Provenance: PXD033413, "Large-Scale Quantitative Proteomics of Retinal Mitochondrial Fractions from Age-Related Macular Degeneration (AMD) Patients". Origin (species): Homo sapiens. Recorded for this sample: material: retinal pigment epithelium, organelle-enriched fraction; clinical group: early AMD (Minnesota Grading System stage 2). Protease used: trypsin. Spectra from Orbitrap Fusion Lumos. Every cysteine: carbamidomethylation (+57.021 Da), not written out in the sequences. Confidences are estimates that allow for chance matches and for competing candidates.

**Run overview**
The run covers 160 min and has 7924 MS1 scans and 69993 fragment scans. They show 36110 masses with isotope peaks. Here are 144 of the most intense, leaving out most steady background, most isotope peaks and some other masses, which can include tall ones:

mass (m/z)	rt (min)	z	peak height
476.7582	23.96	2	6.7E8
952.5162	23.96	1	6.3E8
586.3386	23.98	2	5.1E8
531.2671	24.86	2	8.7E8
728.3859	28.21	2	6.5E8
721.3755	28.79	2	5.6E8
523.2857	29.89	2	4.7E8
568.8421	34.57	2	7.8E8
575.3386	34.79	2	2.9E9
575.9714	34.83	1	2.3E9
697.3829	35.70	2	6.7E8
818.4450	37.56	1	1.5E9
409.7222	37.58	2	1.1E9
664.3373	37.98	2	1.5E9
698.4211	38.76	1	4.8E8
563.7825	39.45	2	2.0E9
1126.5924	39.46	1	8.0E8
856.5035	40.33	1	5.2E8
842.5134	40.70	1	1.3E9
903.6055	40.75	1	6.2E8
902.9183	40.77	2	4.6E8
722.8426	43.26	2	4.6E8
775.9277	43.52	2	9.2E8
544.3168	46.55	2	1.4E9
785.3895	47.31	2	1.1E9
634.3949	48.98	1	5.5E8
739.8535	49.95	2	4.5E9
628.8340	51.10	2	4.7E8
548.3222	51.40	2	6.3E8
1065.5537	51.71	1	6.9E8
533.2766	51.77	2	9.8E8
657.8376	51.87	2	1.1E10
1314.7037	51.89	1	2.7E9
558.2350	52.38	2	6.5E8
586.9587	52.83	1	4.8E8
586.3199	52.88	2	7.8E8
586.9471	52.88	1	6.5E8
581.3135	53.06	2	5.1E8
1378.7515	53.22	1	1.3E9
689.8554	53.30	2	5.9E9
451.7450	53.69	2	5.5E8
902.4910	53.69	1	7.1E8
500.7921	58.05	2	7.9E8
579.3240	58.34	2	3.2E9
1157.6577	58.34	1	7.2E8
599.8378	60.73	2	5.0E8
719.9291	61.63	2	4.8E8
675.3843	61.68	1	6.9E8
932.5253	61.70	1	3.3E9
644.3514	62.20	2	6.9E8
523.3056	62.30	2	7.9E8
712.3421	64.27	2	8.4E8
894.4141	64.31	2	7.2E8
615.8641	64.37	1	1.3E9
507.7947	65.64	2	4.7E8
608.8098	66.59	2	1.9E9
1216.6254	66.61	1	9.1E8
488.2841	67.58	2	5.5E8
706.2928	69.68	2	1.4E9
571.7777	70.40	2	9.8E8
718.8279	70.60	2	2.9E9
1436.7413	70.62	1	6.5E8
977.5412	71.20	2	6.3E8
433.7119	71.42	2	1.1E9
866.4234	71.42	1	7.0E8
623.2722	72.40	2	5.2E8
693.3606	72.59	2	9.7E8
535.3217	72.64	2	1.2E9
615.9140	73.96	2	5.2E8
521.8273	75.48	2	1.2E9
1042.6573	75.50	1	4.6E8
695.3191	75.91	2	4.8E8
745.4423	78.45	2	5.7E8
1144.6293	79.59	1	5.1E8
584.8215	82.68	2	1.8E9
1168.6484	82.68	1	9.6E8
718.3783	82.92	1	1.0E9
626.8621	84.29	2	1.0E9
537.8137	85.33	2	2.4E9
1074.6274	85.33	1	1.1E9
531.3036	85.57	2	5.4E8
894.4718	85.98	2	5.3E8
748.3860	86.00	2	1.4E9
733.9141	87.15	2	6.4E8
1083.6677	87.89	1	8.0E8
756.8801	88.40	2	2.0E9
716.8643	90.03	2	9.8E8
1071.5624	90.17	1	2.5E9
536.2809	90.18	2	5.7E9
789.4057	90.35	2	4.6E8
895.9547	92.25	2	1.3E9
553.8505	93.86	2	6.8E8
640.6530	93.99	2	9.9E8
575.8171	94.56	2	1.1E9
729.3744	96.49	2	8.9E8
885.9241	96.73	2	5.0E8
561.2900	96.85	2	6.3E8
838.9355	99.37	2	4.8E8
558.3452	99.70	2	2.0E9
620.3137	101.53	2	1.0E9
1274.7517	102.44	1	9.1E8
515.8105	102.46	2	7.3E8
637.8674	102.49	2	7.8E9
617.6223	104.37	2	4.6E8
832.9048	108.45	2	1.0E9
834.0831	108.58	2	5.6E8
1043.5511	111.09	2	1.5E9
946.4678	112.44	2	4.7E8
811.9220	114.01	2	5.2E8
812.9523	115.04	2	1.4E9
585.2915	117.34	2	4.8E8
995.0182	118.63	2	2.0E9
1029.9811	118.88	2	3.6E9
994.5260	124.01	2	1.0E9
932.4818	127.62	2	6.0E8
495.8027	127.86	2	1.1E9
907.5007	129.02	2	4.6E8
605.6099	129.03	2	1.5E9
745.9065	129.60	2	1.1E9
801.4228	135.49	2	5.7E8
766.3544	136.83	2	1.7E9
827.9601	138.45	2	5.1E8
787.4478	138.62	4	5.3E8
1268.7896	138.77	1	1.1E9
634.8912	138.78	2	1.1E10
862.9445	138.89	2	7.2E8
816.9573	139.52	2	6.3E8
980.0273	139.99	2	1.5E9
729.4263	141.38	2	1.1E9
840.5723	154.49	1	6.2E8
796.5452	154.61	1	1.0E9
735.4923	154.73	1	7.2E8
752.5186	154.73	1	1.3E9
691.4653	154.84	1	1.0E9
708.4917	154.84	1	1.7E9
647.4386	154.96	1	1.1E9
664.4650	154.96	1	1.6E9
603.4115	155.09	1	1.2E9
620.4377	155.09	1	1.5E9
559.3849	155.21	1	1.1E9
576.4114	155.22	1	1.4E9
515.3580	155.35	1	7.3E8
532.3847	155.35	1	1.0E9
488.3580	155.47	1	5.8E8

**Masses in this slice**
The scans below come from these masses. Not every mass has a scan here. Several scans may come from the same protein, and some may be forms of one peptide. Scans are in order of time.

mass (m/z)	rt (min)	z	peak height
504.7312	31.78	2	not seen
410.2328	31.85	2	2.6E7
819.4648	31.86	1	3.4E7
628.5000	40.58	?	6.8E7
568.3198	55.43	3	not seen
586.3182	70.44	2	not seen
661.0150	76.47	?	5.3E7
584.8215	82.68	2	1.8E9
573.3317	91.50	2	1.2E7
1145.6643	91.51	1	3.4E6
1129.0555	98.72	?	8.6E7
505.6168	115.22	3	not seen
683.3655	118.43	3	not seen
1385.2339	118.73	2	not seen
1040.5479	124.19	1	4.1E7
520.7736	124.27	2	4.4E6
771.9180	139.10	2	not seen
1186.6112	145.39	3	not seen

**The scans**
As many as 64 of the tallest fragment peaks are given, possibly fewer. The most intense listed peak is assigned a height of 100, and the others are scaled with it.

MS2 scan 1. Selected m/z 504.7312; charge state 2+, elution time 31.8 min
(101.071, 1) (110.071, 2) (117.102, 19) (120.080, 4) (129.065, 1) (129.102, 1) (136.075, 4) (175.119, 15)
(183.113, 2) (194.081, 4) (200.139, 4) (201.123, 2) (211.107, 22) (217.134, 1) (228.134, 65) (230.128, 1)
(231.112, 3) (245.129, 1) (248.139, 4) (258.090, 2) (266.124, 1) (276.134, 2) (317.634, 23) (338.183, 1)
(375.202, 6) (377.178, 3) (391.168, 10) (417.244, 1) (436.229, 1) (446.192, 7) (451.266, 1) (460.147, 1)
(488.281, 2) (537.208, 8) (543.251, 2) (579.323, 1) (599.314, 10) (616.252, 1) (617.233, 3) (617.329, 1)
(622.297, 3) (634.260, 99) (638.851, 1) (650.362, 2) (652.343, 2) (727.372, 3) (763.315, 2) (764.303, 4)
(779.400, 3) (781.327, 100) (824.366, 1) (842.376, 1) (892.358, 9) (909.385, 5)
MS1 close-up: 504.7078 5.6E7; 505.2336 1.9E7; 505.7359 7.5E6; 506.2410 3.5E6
Peptide candidates:
* VQFPCSDR [very high]
Annotation: 101.071 -> imm(Q); 120.080 -> imm(F); 175.119 -> y1; 200.139 -> a2; 211.107 -> b2-NH3; 217.134 -> int. FP-CO; 228.134 -> b2; 245.129 -> int. FP; 248.139 -> int. QF-CO; 258.090 -> int. PC; 276.134 -> int. QF; 317.634 -> y5²⁺; 375.202 -> b3; 377.178 -> y3; 391.168 -> y6²⁺; 446.192 -> y7-H2O²⁺; 460.147 -> int. PCSD; 537.208 -> y4; 616.252 -> y5-H2O; 617.233 -> y5-NH3; 634.260 -> y5; 763.315 -> y6-H2O; 764.303 -> y6-NH3; 781.327 -> y6; 892.358 -> y7-NH3; 909.385 -> y7

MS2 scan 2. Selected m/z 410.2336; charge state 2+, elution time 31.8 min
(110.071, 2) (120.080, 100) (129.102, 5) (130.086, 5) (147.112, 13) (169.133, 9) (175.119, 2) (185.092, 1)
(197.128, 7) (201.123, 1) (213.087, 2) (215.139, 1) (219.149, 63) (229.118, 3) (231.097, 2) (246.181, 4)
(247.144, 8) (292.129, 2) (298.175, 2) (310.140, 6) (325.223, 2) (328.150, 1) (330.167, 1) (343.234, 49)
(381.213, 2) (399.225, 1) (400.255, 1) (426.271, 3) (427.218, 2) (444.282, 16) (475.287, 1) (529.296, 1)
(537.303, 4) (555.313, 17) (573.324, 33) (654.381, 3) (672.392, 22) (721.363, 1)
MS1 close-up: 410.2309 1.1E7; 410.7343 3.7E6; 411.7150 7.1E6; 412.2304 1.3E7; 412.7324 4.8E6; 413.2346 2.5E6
Peptide candidates:
* FVETPVK [very high]
Annotation: 120.080 -> imm(F); 129.102 -> y1-H2O; 130.086 -> y1-NH3; 147.112 -> y1; 169.133 -> int. PV-CO; 197.128 -> int. PV; 201.123 -> int. VE-CO; 213.087 -> int. ET-H2O; 219.149 -> a2; 229.118 -> int. VE; 231.097 -> int. ET; 246.181 -> y2; 247.144 -> b2; 298.175 -> int. TPV; 310.140 -> int. ETP-H2O; 325.223 -> y3-H2O; 328.150 -> int. ETP; 330.167 -> int. VET; 343.234 -> y3; 426.271 -> y4-H2O; 427.218 -> int. VETP; 444.282 -> y4; 555.313 -> y5-H2O; 573.324 -> y5; 654.381 -> y6-H2O; 672.392 -> y6

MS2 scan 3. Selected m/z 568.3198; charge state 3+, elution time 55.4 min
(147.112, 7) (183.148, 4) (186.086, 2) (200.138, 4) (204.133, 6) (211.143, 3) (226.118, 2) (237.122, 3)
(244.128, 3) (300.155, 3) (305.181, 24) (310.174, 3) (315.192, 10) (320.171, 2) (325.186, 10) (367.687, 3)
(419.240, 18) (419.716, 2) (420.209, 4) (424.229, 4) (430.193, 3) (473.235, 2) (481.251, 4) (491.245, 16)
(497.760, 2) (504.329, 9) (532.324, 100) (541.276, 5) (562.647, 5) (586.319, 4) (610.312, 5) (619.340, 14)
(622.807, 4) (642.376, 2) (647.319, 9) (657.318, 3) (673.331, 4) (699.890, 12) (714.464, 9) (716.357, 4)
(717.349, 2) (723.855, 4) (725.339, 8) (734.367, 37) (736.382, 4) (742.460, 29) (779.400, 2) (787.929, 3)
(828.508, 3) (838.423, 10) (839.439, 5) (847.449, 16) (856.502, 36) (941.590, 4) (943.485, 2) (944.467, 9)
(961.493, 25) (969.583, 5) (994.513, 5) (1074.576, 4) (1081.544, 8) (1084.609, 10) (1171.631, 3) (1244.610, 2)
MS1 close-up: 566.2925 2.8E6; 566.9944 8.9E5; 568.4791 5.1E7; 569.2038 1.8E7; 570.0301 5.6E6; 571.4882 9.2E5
Peptide candidates:
* RYVLPLNIDKADTGK [very high]
Annotation: 147.112 -> y1; 183.148 -> int. LP-CO; 200.138 -> int. KA; 204.133 -> y2; 211.143 -> int. LP; 237.122 -> y5-H2O²⁺; 244.128 -> int. DK; 305.181 -> y3; 310.174 -> y6²⁺; 315.192 -> b5²⁺; 320.171 -> b2; 325.186 -> int. PLN; 367.687 -> y7²⁺; 419.240 -> b3; 420.209 -> y4; 424.229 -> y8²⁺; 430.193 -> int. DKAD; 473.235 -> y5-H2O; 481.251 -> y9²⁺; 491.245 -> y5; 504.329 -> a4; 532.324 -> b4; 562.647 -> p-NH3³⁺; 586.319 -> y11²⁺; 619.340 -> y6; 642.376 -> b11²⁺; 699.890 -> b12²⁺; 714.464 -> a6; 716.357 -> y7-H2O; 734.367 -> y7; 742.460 -> b6; 828.508 -> a7; 847.449 -> y8; 856.502 -> b7; 941.590 -> a8; 943.485 -> y9-H2O; 944.467 -> y9-NH3; 961.493 -> y9; 969.583 -> b8; 1074.576 -> y10; 1084.609 -> b9; 1171.631 -> y11
Probable co-eluting peptide: AGQTTYSGVIDCFRK/3 at m/z 568.28, with 610.312 -> y4; 725.339 -> y5; 838.423 -> y6; 994.513 -> y8; 1081.544 -> y9; 1244.610 -> y10

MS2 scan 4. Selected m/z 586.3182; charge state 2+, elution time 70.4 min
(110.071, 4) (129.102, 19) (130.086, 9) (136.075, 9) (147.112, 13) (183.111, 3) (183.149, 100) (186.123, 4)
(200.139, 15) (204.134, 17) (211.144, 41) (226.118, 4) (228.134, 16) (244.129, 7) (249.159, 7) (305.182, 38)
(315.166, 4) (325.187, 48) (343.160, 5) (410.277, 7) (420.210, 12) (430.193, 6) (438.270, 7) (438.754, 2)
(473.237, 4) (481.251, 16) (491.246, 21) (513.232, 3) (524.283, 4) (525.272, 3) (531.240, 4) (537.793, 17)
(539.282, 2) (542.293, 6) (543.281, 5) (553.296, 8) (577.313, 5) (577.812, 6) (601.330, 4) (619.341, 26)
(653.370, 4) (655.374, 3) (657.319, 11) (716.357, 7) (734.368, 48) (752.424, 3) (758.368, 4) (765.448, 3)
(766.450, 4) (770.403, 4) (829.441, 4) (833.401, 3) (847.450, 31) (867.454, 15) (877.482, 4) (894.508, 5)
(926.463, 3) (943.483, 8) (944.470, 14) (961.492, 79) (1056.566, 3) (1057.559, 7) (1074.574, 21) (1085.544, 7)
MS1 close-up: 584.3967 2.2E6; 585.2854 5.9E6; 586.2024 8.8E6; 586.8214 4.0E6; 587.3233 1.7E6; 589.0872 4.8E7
Relative to scan 3, the neutral mass is about 531.32 Da lighter. Recurring here: that scan's y4, y5, y6, y7, y8, y9, y9²⁺ and y10. Moved by the same mass: that scan's b6 to 211.144 (b2 here), b7 to 325.187 (b3 here), b8 to 438.270 (b4 here), b9 to 553.296 (b5 here).
Peptide candidates:
* PLNIDKADTGK [very high]
Annotation: 129.102 -> y1-H2O; 130.086 -> y1-NH3; 147.112 -> y1; 183.149 -> a2; 186.123 -> y2-H2O; 200.139 -> int. KA; 204.134 -> y2; 211.144 -> b2; 228.134 -> int. LN; 244.129 -> int. DK; 305.182 -> y3; 315.166 -> int. DKA; 325.187 -> b3; 343.160 -> int. NID; 410.277 -> a4; 420.210 -> y4; 430.193 -> int. DKAD; 438.270 -> b4; 473.237 -> y5-H2O; 481.251 -> y9²⁺; 491.246 -> y5; 537.793 -> y10²⁺; 553.296 -> b5; 577.313 -> p-H2O²⁺; 577.812 -> p-H2O²⁺ isotope; 601.330 -> y6-H2O; 619.341 -> y6; 716.357 -> y7-H2O; 734.368 -> y7; 752.424 -> b7; 829.441 -> y8-H2O; 847.450 -> y8; 867.454 -> b8; 943.483 -> y9-H2O; 944.470 -> y9-NH3; 961.492 -> y9; 1056.566 -> y10-H2O; 1057.559 -> y10-NH3; 1074.574 -> y10

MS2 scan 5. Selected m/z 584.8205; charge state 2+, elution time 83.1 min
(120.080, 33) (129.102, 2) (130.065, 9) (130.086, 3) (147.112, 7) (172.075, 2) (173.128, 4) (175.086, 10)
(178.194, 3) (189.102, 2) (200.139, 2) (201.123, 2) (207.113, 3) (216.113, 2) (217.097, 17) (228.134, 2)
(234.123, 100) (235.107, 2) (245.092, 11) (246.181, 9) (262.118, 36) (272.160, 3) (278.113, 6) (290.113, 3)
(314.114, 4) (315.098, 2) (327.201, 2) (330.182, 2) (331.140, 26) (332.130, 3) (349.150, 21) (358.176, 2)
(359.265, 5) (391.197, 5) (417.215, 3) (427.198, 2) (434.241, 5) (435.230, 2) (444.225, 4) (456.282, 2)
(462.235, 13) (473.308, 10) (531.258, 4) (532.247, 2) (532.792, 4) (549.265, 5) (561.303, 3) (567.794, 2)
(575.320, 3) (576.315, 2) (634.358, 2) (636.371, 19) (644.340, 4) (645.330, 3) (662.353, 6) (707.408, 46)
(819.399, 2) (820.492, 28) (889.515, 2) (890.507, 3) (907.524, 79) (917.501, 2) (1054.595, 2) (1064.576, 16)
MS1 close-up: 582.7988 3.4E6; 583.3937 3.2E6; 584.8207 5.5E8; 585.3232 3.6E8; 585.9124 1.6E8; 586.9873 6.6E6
Peptide candidates:
* NFSIAYNIVK [very high]
Annotation: 120.080 -> imm(F); 129.102 -> y1-H2O; 130.086 -> y1-NH3; 147.112 -> y1; 173.128 -> int. SI-CO; 200.139 -> int. NI-CO; 201.123 -> int. SI; 207.113 -> int. FS-CO; 217.097 -> int. FS-H2O; 228.134 -> int. NI; 234.123 -> a2; 235.107 -> int. FS; 245.092 -> b2-NH3; 246.181 -> y2; 262.118 -> b2; 272.160 -> int. SIA; 278.113 -> int. YN; 327.201 -> int. NIV; 331.140 -> b3-H2O; 349.150 -> b3; 359.265 -> y3; 391.197 -> int. YNI; 434.241 -> a4; 444.225 -> b4-H2O; 456.282 -> y4-NH3; 462.235 -> b4; 473.308 -> y4; 636.371 -> y5; 707.408 -> y6; 820.492 -> y7; 889.515 -> y8-H2O; 907.524 -> y8; 1054.595 -> y9

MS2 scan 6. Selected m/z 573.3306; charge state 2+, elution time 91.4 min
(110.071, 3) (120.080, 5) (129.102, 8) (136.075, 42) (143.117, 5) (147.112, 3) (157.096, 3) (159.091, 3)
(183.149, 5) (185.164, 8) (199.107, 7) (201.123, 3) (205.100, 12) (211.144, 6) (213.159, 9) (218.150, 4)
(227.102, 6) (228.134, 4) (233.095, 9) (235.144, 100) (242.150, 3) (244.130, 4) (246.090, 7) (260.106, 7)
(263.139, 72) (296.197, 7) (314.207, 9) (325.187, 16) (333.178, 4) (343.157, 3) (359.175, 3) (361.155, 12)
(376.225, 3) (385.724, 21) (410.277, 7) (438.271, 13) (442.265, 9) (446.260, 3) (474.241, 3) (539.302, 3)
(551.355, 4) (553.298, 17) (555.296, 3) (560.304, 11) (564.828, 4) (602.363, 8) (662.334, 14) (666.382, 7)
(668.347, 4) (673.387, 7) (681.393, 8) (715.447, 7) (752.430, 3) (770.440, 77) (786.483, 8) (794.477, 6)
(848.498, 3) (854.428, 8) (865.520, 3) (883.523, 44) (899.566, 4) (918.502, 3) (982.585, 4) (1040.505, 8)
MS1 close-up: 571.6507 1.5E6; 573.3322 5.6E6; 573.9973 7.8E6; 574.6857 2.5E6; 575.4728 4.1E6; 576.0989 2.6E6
Peptide candidates:
* YVLPLNIDKA [very high]
Annotation: 136.075 -> imm(Y); 183.149 -> int. LP-CO; 185.164 -> int. VL-CO; 201.123 -> y2-NH3; 211.144 -> int. LP; 213.159 -> int. VL; 218.150 -> y2; 228.134 -> int. LN; 235.144 -> a2; 244.130 -> int. DK; 263.139 -> b2; 325.187 -> int. PLN; 333.178 -> y3; 376.225 -> b3; 385.724 -> y7²⁺; 438.271 -> int. LPLN; 442.265 -> y8²⁺; 446.260 -> y4; 553.298 -> int. PLNID; 560.304 -> y5; 673.387 -> y6; 681.393 -> int. PLNIDK; 752.430 -> y7-H2O; 770.440 -> y7; 865.520 -> y8-H2O; 883.523 -> y8; 982.585 -> y9

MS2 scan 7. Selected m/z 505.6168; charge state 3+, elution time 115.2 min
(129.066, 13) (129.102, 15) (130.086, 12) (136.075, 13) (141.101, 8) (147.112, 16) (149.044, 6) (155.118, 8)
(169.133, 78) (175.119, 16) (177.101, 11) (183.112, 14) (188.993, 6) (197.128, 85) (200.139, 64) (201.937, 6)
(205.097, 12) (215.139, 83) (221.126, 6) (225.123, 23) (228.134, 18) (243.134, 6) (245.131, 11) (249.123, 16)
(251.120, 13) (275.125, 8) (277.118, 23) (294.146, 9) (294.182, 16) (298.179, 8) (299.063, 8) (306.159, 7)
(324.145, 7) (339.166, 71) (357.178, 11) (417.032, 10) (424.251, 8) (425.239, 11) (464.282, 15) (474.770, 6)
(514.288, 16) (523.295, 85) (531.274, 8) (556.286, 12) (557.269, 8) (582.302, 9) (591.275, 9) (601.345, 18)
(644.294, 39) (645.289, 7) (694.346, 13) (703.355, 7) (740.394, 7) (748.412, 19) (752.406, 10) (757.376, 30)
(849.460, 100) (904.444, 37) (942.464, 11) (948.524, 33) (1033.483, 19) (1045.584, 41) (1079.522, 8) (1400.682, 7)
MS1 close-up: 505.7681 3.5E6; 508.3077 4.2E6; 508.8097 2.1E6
Peptide candidates:
* EINIPVTFHGLFK [very high]
Annotation: 129.102 -> y1-H2O; 130.086 -> y1-NH3; 147.112 -> y1; 169.133 -> int. PV-CO; 197.128 -> int. PV; 200.139 -> int. IN-CO; 215.139 -> a2; 221.126 -> int. TF-CO; 225.123 -> b2-H2O; 228.134 -> int. IN; 243.134 -> b2; 249.123 -> int. TF; 294.182 -> y2; 339.166 -> b3-H2O; 357.178 -> b3; 425.239 -> y7²⁺; 464.282 -> y4; 474.770 -> y8²⁺; 514.288 -> y9-H2O²⁺; 523.295 -> y9²⁺; 582.302 -> int. PVTFH; 601.345 -> y5; 748.412 -> y6; 849.460 -> y7; 948.524 -> y8; 1045.584 -> y9

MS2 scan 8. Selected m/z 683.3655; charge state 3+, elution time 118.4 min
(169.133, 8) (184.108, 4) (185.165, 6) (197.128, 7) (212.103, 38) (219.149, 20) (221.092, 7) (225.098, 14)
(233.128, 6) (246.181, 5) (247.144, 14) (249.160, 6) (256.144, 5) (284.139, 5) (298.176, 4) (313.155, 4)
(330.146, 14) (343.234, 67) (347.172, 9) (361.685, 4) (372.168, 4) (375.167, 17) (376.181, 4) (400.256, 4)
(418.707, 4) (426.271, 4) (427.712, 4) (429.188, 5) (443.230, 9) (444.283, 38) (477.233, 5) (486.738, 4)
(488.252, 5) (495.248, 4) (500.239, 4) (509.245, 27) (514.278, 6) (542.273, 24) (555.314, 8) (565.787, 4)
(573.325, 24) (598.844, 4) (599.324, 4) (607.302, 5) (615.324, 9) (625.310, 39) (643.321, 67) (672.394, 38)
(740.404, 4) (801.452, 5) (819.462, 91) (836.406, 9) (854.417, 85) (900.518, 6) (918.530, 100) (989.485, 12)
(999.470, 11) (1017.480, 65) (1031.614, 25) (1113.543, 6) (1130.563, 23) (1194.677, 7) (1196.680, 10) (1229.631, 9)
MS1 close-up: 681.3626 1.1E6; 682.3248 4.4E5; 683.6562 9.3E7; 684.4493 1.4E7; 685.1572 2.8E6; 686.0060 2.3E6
Against scan 2, this peptide measures about 1228.62 Da heavier. Recurring here: scan 2's y2, y3, y4, y5 and y6.
Peptide candidates:
* HSFGLTPNYIVFVETPVK [very high]
Annotation: 169.133 -> int. PV-CO; 184.108 -> int. PN-CO; 197.128 -> int. PV; 212.103 -> int. PN; 219.149 -> int. VF-CO; 225.098 -> b2; 246.181 -> y2; 247.144 -> int. VF; 298.176 -> int. TPV; 313.155 -> b6-H2O²⁺; 343.234 -> y3; 361.685 -> b7-H2O²⁺; 372.168 -> b3; 375.167 -> int. PNY; 418.707 -> b8-H2O²⁺; 426.271 -> y4-H2O; 427.712 -> b8²⁺; 429.188 -> b4; 444.283 -> y4; 477.233 -> int. FVET; 488.252 -> int. PNYI; 500.239 -> b9-H2O²⁺; 509.245 -> b9²⁺; 514.278 -> a5; 542.273 -> b5; 555.314 -> y5-H2O; 565.787 -> b10²⁺; 573.325 -> y5; 615.324 -> b11²⁺; 625.310 -> b6-H2O; 643.321 -> b6; 672.394 -> y6; 801.452 -> y7-H2O; 819.462 -> y7; 836.406 -> b8-H2O; 854.417 -> b8; 900.518 -> y8-H2O; 918.530 -> y8; 989.485 -> a9; 999.470 -> b9-H2O; 1017.480 -> b9; 1031.614 -> y9; 1113.543 -> b10-NH3; 1130.563 -> b10; 1194.677 -> y10; 1229.631 -> b11

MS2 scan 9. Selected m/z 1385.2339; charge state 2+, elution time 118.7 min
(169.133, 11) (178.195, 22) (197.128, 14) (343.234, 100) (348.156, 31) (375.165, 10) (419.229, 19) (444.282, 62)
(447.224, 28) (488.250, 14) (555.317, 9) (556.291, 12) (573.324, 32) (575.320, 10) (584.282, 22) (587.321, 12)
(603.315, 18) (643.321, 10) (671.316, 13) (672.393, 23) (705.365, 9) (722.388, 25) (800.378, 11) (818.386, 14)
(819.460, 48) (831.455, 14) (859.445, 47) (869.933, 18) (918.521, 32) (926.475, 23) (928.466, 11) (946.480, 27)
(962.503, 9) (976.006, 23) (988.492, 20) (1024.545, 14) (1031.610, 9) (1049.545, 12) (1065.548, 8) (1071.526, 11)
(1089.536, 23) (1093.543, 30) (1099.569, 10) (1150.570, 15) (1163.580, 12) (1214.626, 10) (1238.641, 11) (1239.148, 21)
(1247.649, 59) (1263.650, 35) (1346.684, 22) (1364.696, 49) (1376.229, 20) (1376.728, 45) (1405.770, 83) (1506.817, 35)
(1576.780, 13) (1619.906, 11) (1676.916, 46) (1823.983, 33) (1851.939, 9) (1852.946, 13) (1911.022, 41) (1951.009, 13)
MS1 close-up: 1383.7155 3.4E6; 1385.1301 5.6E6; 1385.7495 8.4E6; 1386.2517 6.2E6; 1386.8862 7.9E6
Against scan 8, this peptide measures about 721.38 Da heavier. Shared peaks include scan 8's y3, y4, y5, y6, y7, y8 and y9. Shifted by that mass: that scan's b2 to 946.480 (b8 here), b3 to 1093.543 (b9 here), b4 to 1150.570 (b10 here), b5 to 1263.650 (b11 here), b6 to 1364.696 (b12 here).
Peptide candidates:
* FKPSYVHSFGLTPNYIVFVETPVK [very high]
Annotation: 169.133 -> int. PV-CO; 197.128 -> int. PV; 343.234 -> y3; 348.156 -> int. PSY; 375.165 -> int. PNY; 419.229 -> int. FGLT; 444.282 -> y4; 447.224 -> int. PSYV; 488.250 -> int. PNYI; 555.317 -> y5-H2O; 556.291 -> y5-NH3; 573.324 -> y5; 584.282 -> int. PSYVH; 587.321 -> int. PNYIV; 671.316 -> int. PSYVHS; 672.393 -> y6; 705.365 -> b6-NH3; 722.388 -> b6; 819.460 -> y7; 831.455 -> a7; 859.445 -> b7; 869.933 -> b15²⁺; 918.521 -> y8; 926.475 -> b16²⁺; 928.466 -> b8-H2O; 946.480 -> b8; 976.006 -> b17²⁺; 1024.545 -> y18²⁺; 1031.610 -> y9; 1049.545 -> b18²⁺; 1065.548 -> a9; 1093.543 -> b9; 1150.570 -> b10; 1238.641 -> y22-H2O²⁺; 1239.148 -> y22-NH3²⁺; 1247.649 -> y22²⁺; 1263.650 -> b11; 1346.684 -> b12-H2O; 1364.696 -> b12; 1376.229 -> p-H2O²⁺; 1376.728 -> p-NH3²⁺; 1405.770 -> y12; 1506.817 -> y13; 1619.906 -> y14; 1676.916 -> y15; 1823.983 -> y16; 1851.939 -> b16; 1852.946 -> b16 isotope; 1911.022 -> y17; 1951.009 -> b17

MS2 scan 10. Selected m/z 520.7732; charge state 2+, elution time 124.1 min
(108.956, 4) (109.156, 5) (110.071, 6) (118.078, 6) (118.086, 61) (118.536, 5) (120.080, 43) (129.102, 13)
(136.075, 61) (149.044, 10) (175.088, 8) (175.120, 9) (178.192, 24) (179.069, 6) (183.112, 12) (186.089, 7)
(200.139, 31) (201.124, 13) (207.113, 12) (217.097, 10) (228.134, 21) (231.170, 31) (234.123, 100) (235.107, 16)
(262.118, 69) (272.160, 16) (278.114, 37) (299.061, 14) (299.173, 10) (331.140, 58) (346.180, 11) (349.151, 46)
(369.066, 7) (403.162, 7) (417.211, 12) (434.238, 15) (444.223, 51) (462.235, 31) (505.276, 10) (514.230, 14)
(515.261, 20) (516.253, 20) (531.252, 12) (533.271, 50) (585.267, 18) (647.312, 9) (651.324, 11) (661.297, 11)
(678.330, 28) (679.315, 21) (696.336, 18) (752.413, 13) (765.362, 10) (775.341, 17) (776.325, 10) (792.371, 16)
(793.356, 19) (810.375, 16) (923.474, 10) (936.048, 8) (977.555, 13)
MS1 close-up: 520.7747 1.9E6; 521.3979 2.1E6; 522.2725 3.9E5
Compared with scan 5, the neutral mass is about 128.09 Da lighter. The peaks in common include scan 5's b2, b3 and b4. Shifted by that mass: scan 5's y2 to 118.086 (y1 here), y3 to 231.170 (y2 here).
Peptide candidates:
* NFSIAYNIV [very high]
Annotation: 118.086 -> y1; 120.080 -> imm(F); 136.075 -> imm(Y); 183.112 -> int. SI-H2O; 200.139 -> int. NI-CO; 201.124 -> int. SI; 207.113 -> int. FS-CO; 217.097 -> int. FS-H2O; 228.134 -> int. NI; 231.170 -> y2; 234.123 -> a2; 235.107 -> int. FS; 262.118 -> b2; 272.160 -> int. SIA; 278.114 -> int. YN; 331.140 -> b3-H2O; 349.151 -> b3; 434.238 -> a4; 444.223 -> b4-H2O; 462.235 -> b4; 505.276 -> a5; 515.261 -> b5-H2O; 533.271 -> b5; 678.330 -> b6-H2O; 679.315 -> b6-NH3; 696.336 -> b6; 792.371 -> b7-H2O; 793.356 -> b7-NH3; 810.375 -> b7

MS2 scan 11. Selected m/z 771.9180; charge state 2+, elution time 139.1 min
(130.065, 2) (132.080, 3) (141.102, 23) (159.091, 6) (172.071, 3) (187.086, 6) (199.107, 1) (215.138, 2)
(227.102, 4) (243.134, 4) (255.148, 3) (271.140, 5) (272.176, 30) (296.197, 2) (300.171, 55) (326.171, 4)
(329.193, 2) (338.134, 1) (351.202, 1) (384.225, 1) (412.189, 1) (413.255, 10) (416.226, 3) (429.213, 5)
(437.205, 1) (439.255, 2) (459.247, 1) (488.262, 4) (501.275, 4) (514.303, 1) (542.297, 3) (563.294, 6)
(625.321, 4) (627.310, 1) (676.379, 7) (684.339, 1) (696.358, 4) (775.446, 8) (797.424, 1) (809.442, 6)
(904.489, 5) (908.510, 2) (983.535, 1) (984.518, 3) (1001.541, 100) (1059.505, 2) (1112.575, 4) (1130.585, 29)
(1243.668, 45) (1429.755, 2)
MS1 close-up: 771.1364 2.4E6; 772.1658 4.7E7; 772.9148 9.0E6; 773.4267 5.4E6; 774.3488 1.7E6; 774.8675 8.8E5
Peptide candidates:
* IWLEPEVLFSGPR [very high]
Annotation: 159.091 -> imm(W); 199.107 -> int. EP-CO; 215.138 -> int. LE-CO; 227.102 -> int. EP; 243.134 -> int. LE; 255.148 -> y2-NH3; 272.176 -> y2; 300.171 -> b2; 326.171 -> int. PEV; 329.193 -> y3; 413.255 -> b3; 416.226 -> y4; 429.213 -> int. WLE; 439.255 -> int. PEVL; 501.275 -> y9²⁺; 514.303 -> a4; 542.297 -> b4; 563.294 -> y5; 676.379 -> y6; 775.446 -> y7; 904.489 -> y8; 983.535 -> y9-H2O; 984.518 -> y9-NH3; 1001.541 -> y9; 1112.575 -> y10-H2O; 1130.585 -> y10; 1243.668 -> y11; 1429.755 -> y12

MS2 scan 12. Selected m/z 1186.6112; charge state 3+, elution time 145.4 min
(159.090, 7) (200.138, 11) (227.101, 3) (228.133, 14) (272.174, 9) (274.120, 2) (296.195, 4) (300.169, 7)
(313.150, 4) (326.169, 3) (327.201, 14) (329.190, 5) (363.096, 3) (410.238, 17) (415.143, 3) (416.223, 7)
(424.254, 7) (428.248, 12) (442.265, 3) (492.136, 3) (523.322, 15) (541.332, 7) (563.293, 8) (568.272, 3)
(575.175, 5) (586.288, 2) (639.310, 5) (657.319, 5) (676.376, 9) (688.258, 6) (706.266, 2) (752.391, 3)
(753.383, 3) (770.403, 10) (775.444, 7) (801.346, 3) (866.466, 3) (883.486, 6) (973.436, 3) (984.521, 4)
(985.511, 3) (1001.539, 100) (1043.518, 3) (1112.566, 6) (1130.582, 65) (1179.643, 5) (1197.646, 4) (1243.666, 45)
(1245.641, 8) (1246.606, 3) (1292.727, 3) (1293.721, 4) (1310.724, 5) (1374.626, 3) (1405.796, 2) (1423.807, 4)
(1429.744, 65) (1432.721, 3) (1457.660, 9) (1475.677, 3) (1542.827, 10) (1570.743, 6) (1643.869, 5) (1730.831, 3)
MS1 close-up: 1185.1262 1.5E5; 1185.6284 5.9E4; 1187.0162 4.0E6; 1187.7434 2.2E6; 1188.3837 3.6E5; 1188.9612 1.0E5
Relative to scan 11, the neutral mass is about 2014.99 Da heavier. Shared peaks include that scan's y4, y5, y6, y7, y9, y10, y11 and y12.
Peptide candidates:
* NLVTLPNTTATAILCSDETIWLEPEVLFSGPR [very high]
Annotation: 159.090 -> imm(W); 200.138 -> a2; 227.101 -> int. EP; 228.133 -> b2; 272.174 -> y2; 274.120 -> int. LC; 300.169 -> int. IW; 313.150 -> int. PNT; 326.169 -> int. PEV; 327.201 -> b3; 329.190 -> y3; 363.096 -> int. CSD; 410.238 -> b4-H2O; 416.223 -> y4; 428.248 -> b4; 492.136 -> int. CSDE; 523.322 -> b5-H2O; 541.332 -> b5; 563.293 -> y5; 676.376 -> y6; 775.444 -> y7; 984.521 -> y9-NH3; 1001.539 -> y9; 1112.566 -> y10-H2O; 1130.582 -> y10; 1179.643 -> b12-H2O; 1197.646 -> b12; 1243.666 -> y11; 1292.727 -> b13-H2O; 1293.721 -> b13-H2O isotope; 1310.724 -> b13; 1405.796 -> b14-H2O; 1423.807 -> b14; 1429.744 -> y12; 1542.827 -> y13; 1643.869 -> y14

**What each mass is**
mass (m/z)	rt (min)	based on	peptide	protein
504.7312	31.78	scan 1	VQFPCSDR	RPE65
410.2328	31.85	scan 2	FVETPVK	RPE65
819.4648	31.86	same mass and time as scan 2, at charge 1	FVETPVK	RPE65
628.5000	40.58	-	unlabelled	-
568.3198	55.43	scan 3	RYVLPLNIDKADTGK	RPE65
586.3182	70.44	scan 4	PLNIDKADTGK	RPE65
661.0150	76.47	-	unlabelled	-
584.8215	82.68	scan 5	NFSIAYNIVK	RPE65
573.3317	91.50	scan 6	YVLPLNIDKA	RPE65
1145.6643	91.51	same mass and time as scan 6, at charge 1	YVLPLNIDKA	RPE65
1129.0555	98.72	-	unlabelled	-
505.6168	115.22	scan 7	EINIPVTFHGLFK	RPE65
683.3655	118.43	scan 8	HSFGLTPNYIVFVETPVK	RPE65
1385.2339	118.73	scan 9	FKPSYVHSFGLTPNYIVFVETPVK	RPE65
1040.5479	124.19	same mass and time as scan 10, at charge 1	NFSIAYNIV	RPE65
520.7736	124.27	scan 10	NFSIAYNIV	RPE65
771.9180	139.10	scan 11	IWLEPEVLFSGPR	RPE65
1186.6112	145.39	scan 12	NLVTLPNTTATAILCSDETIWLEPEVLFSGPR	RPE65

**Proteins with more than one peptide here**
- Scans 1, 2, 3, 4, 5, 6, 7, 8, 9, 10, 11 and 12: 12 peptides of Retinoid isomerohydrolase (RPE65, Q16518). These scans cover residues 199-208, 227-258, 367-413 and 519-531 of its 533 residues.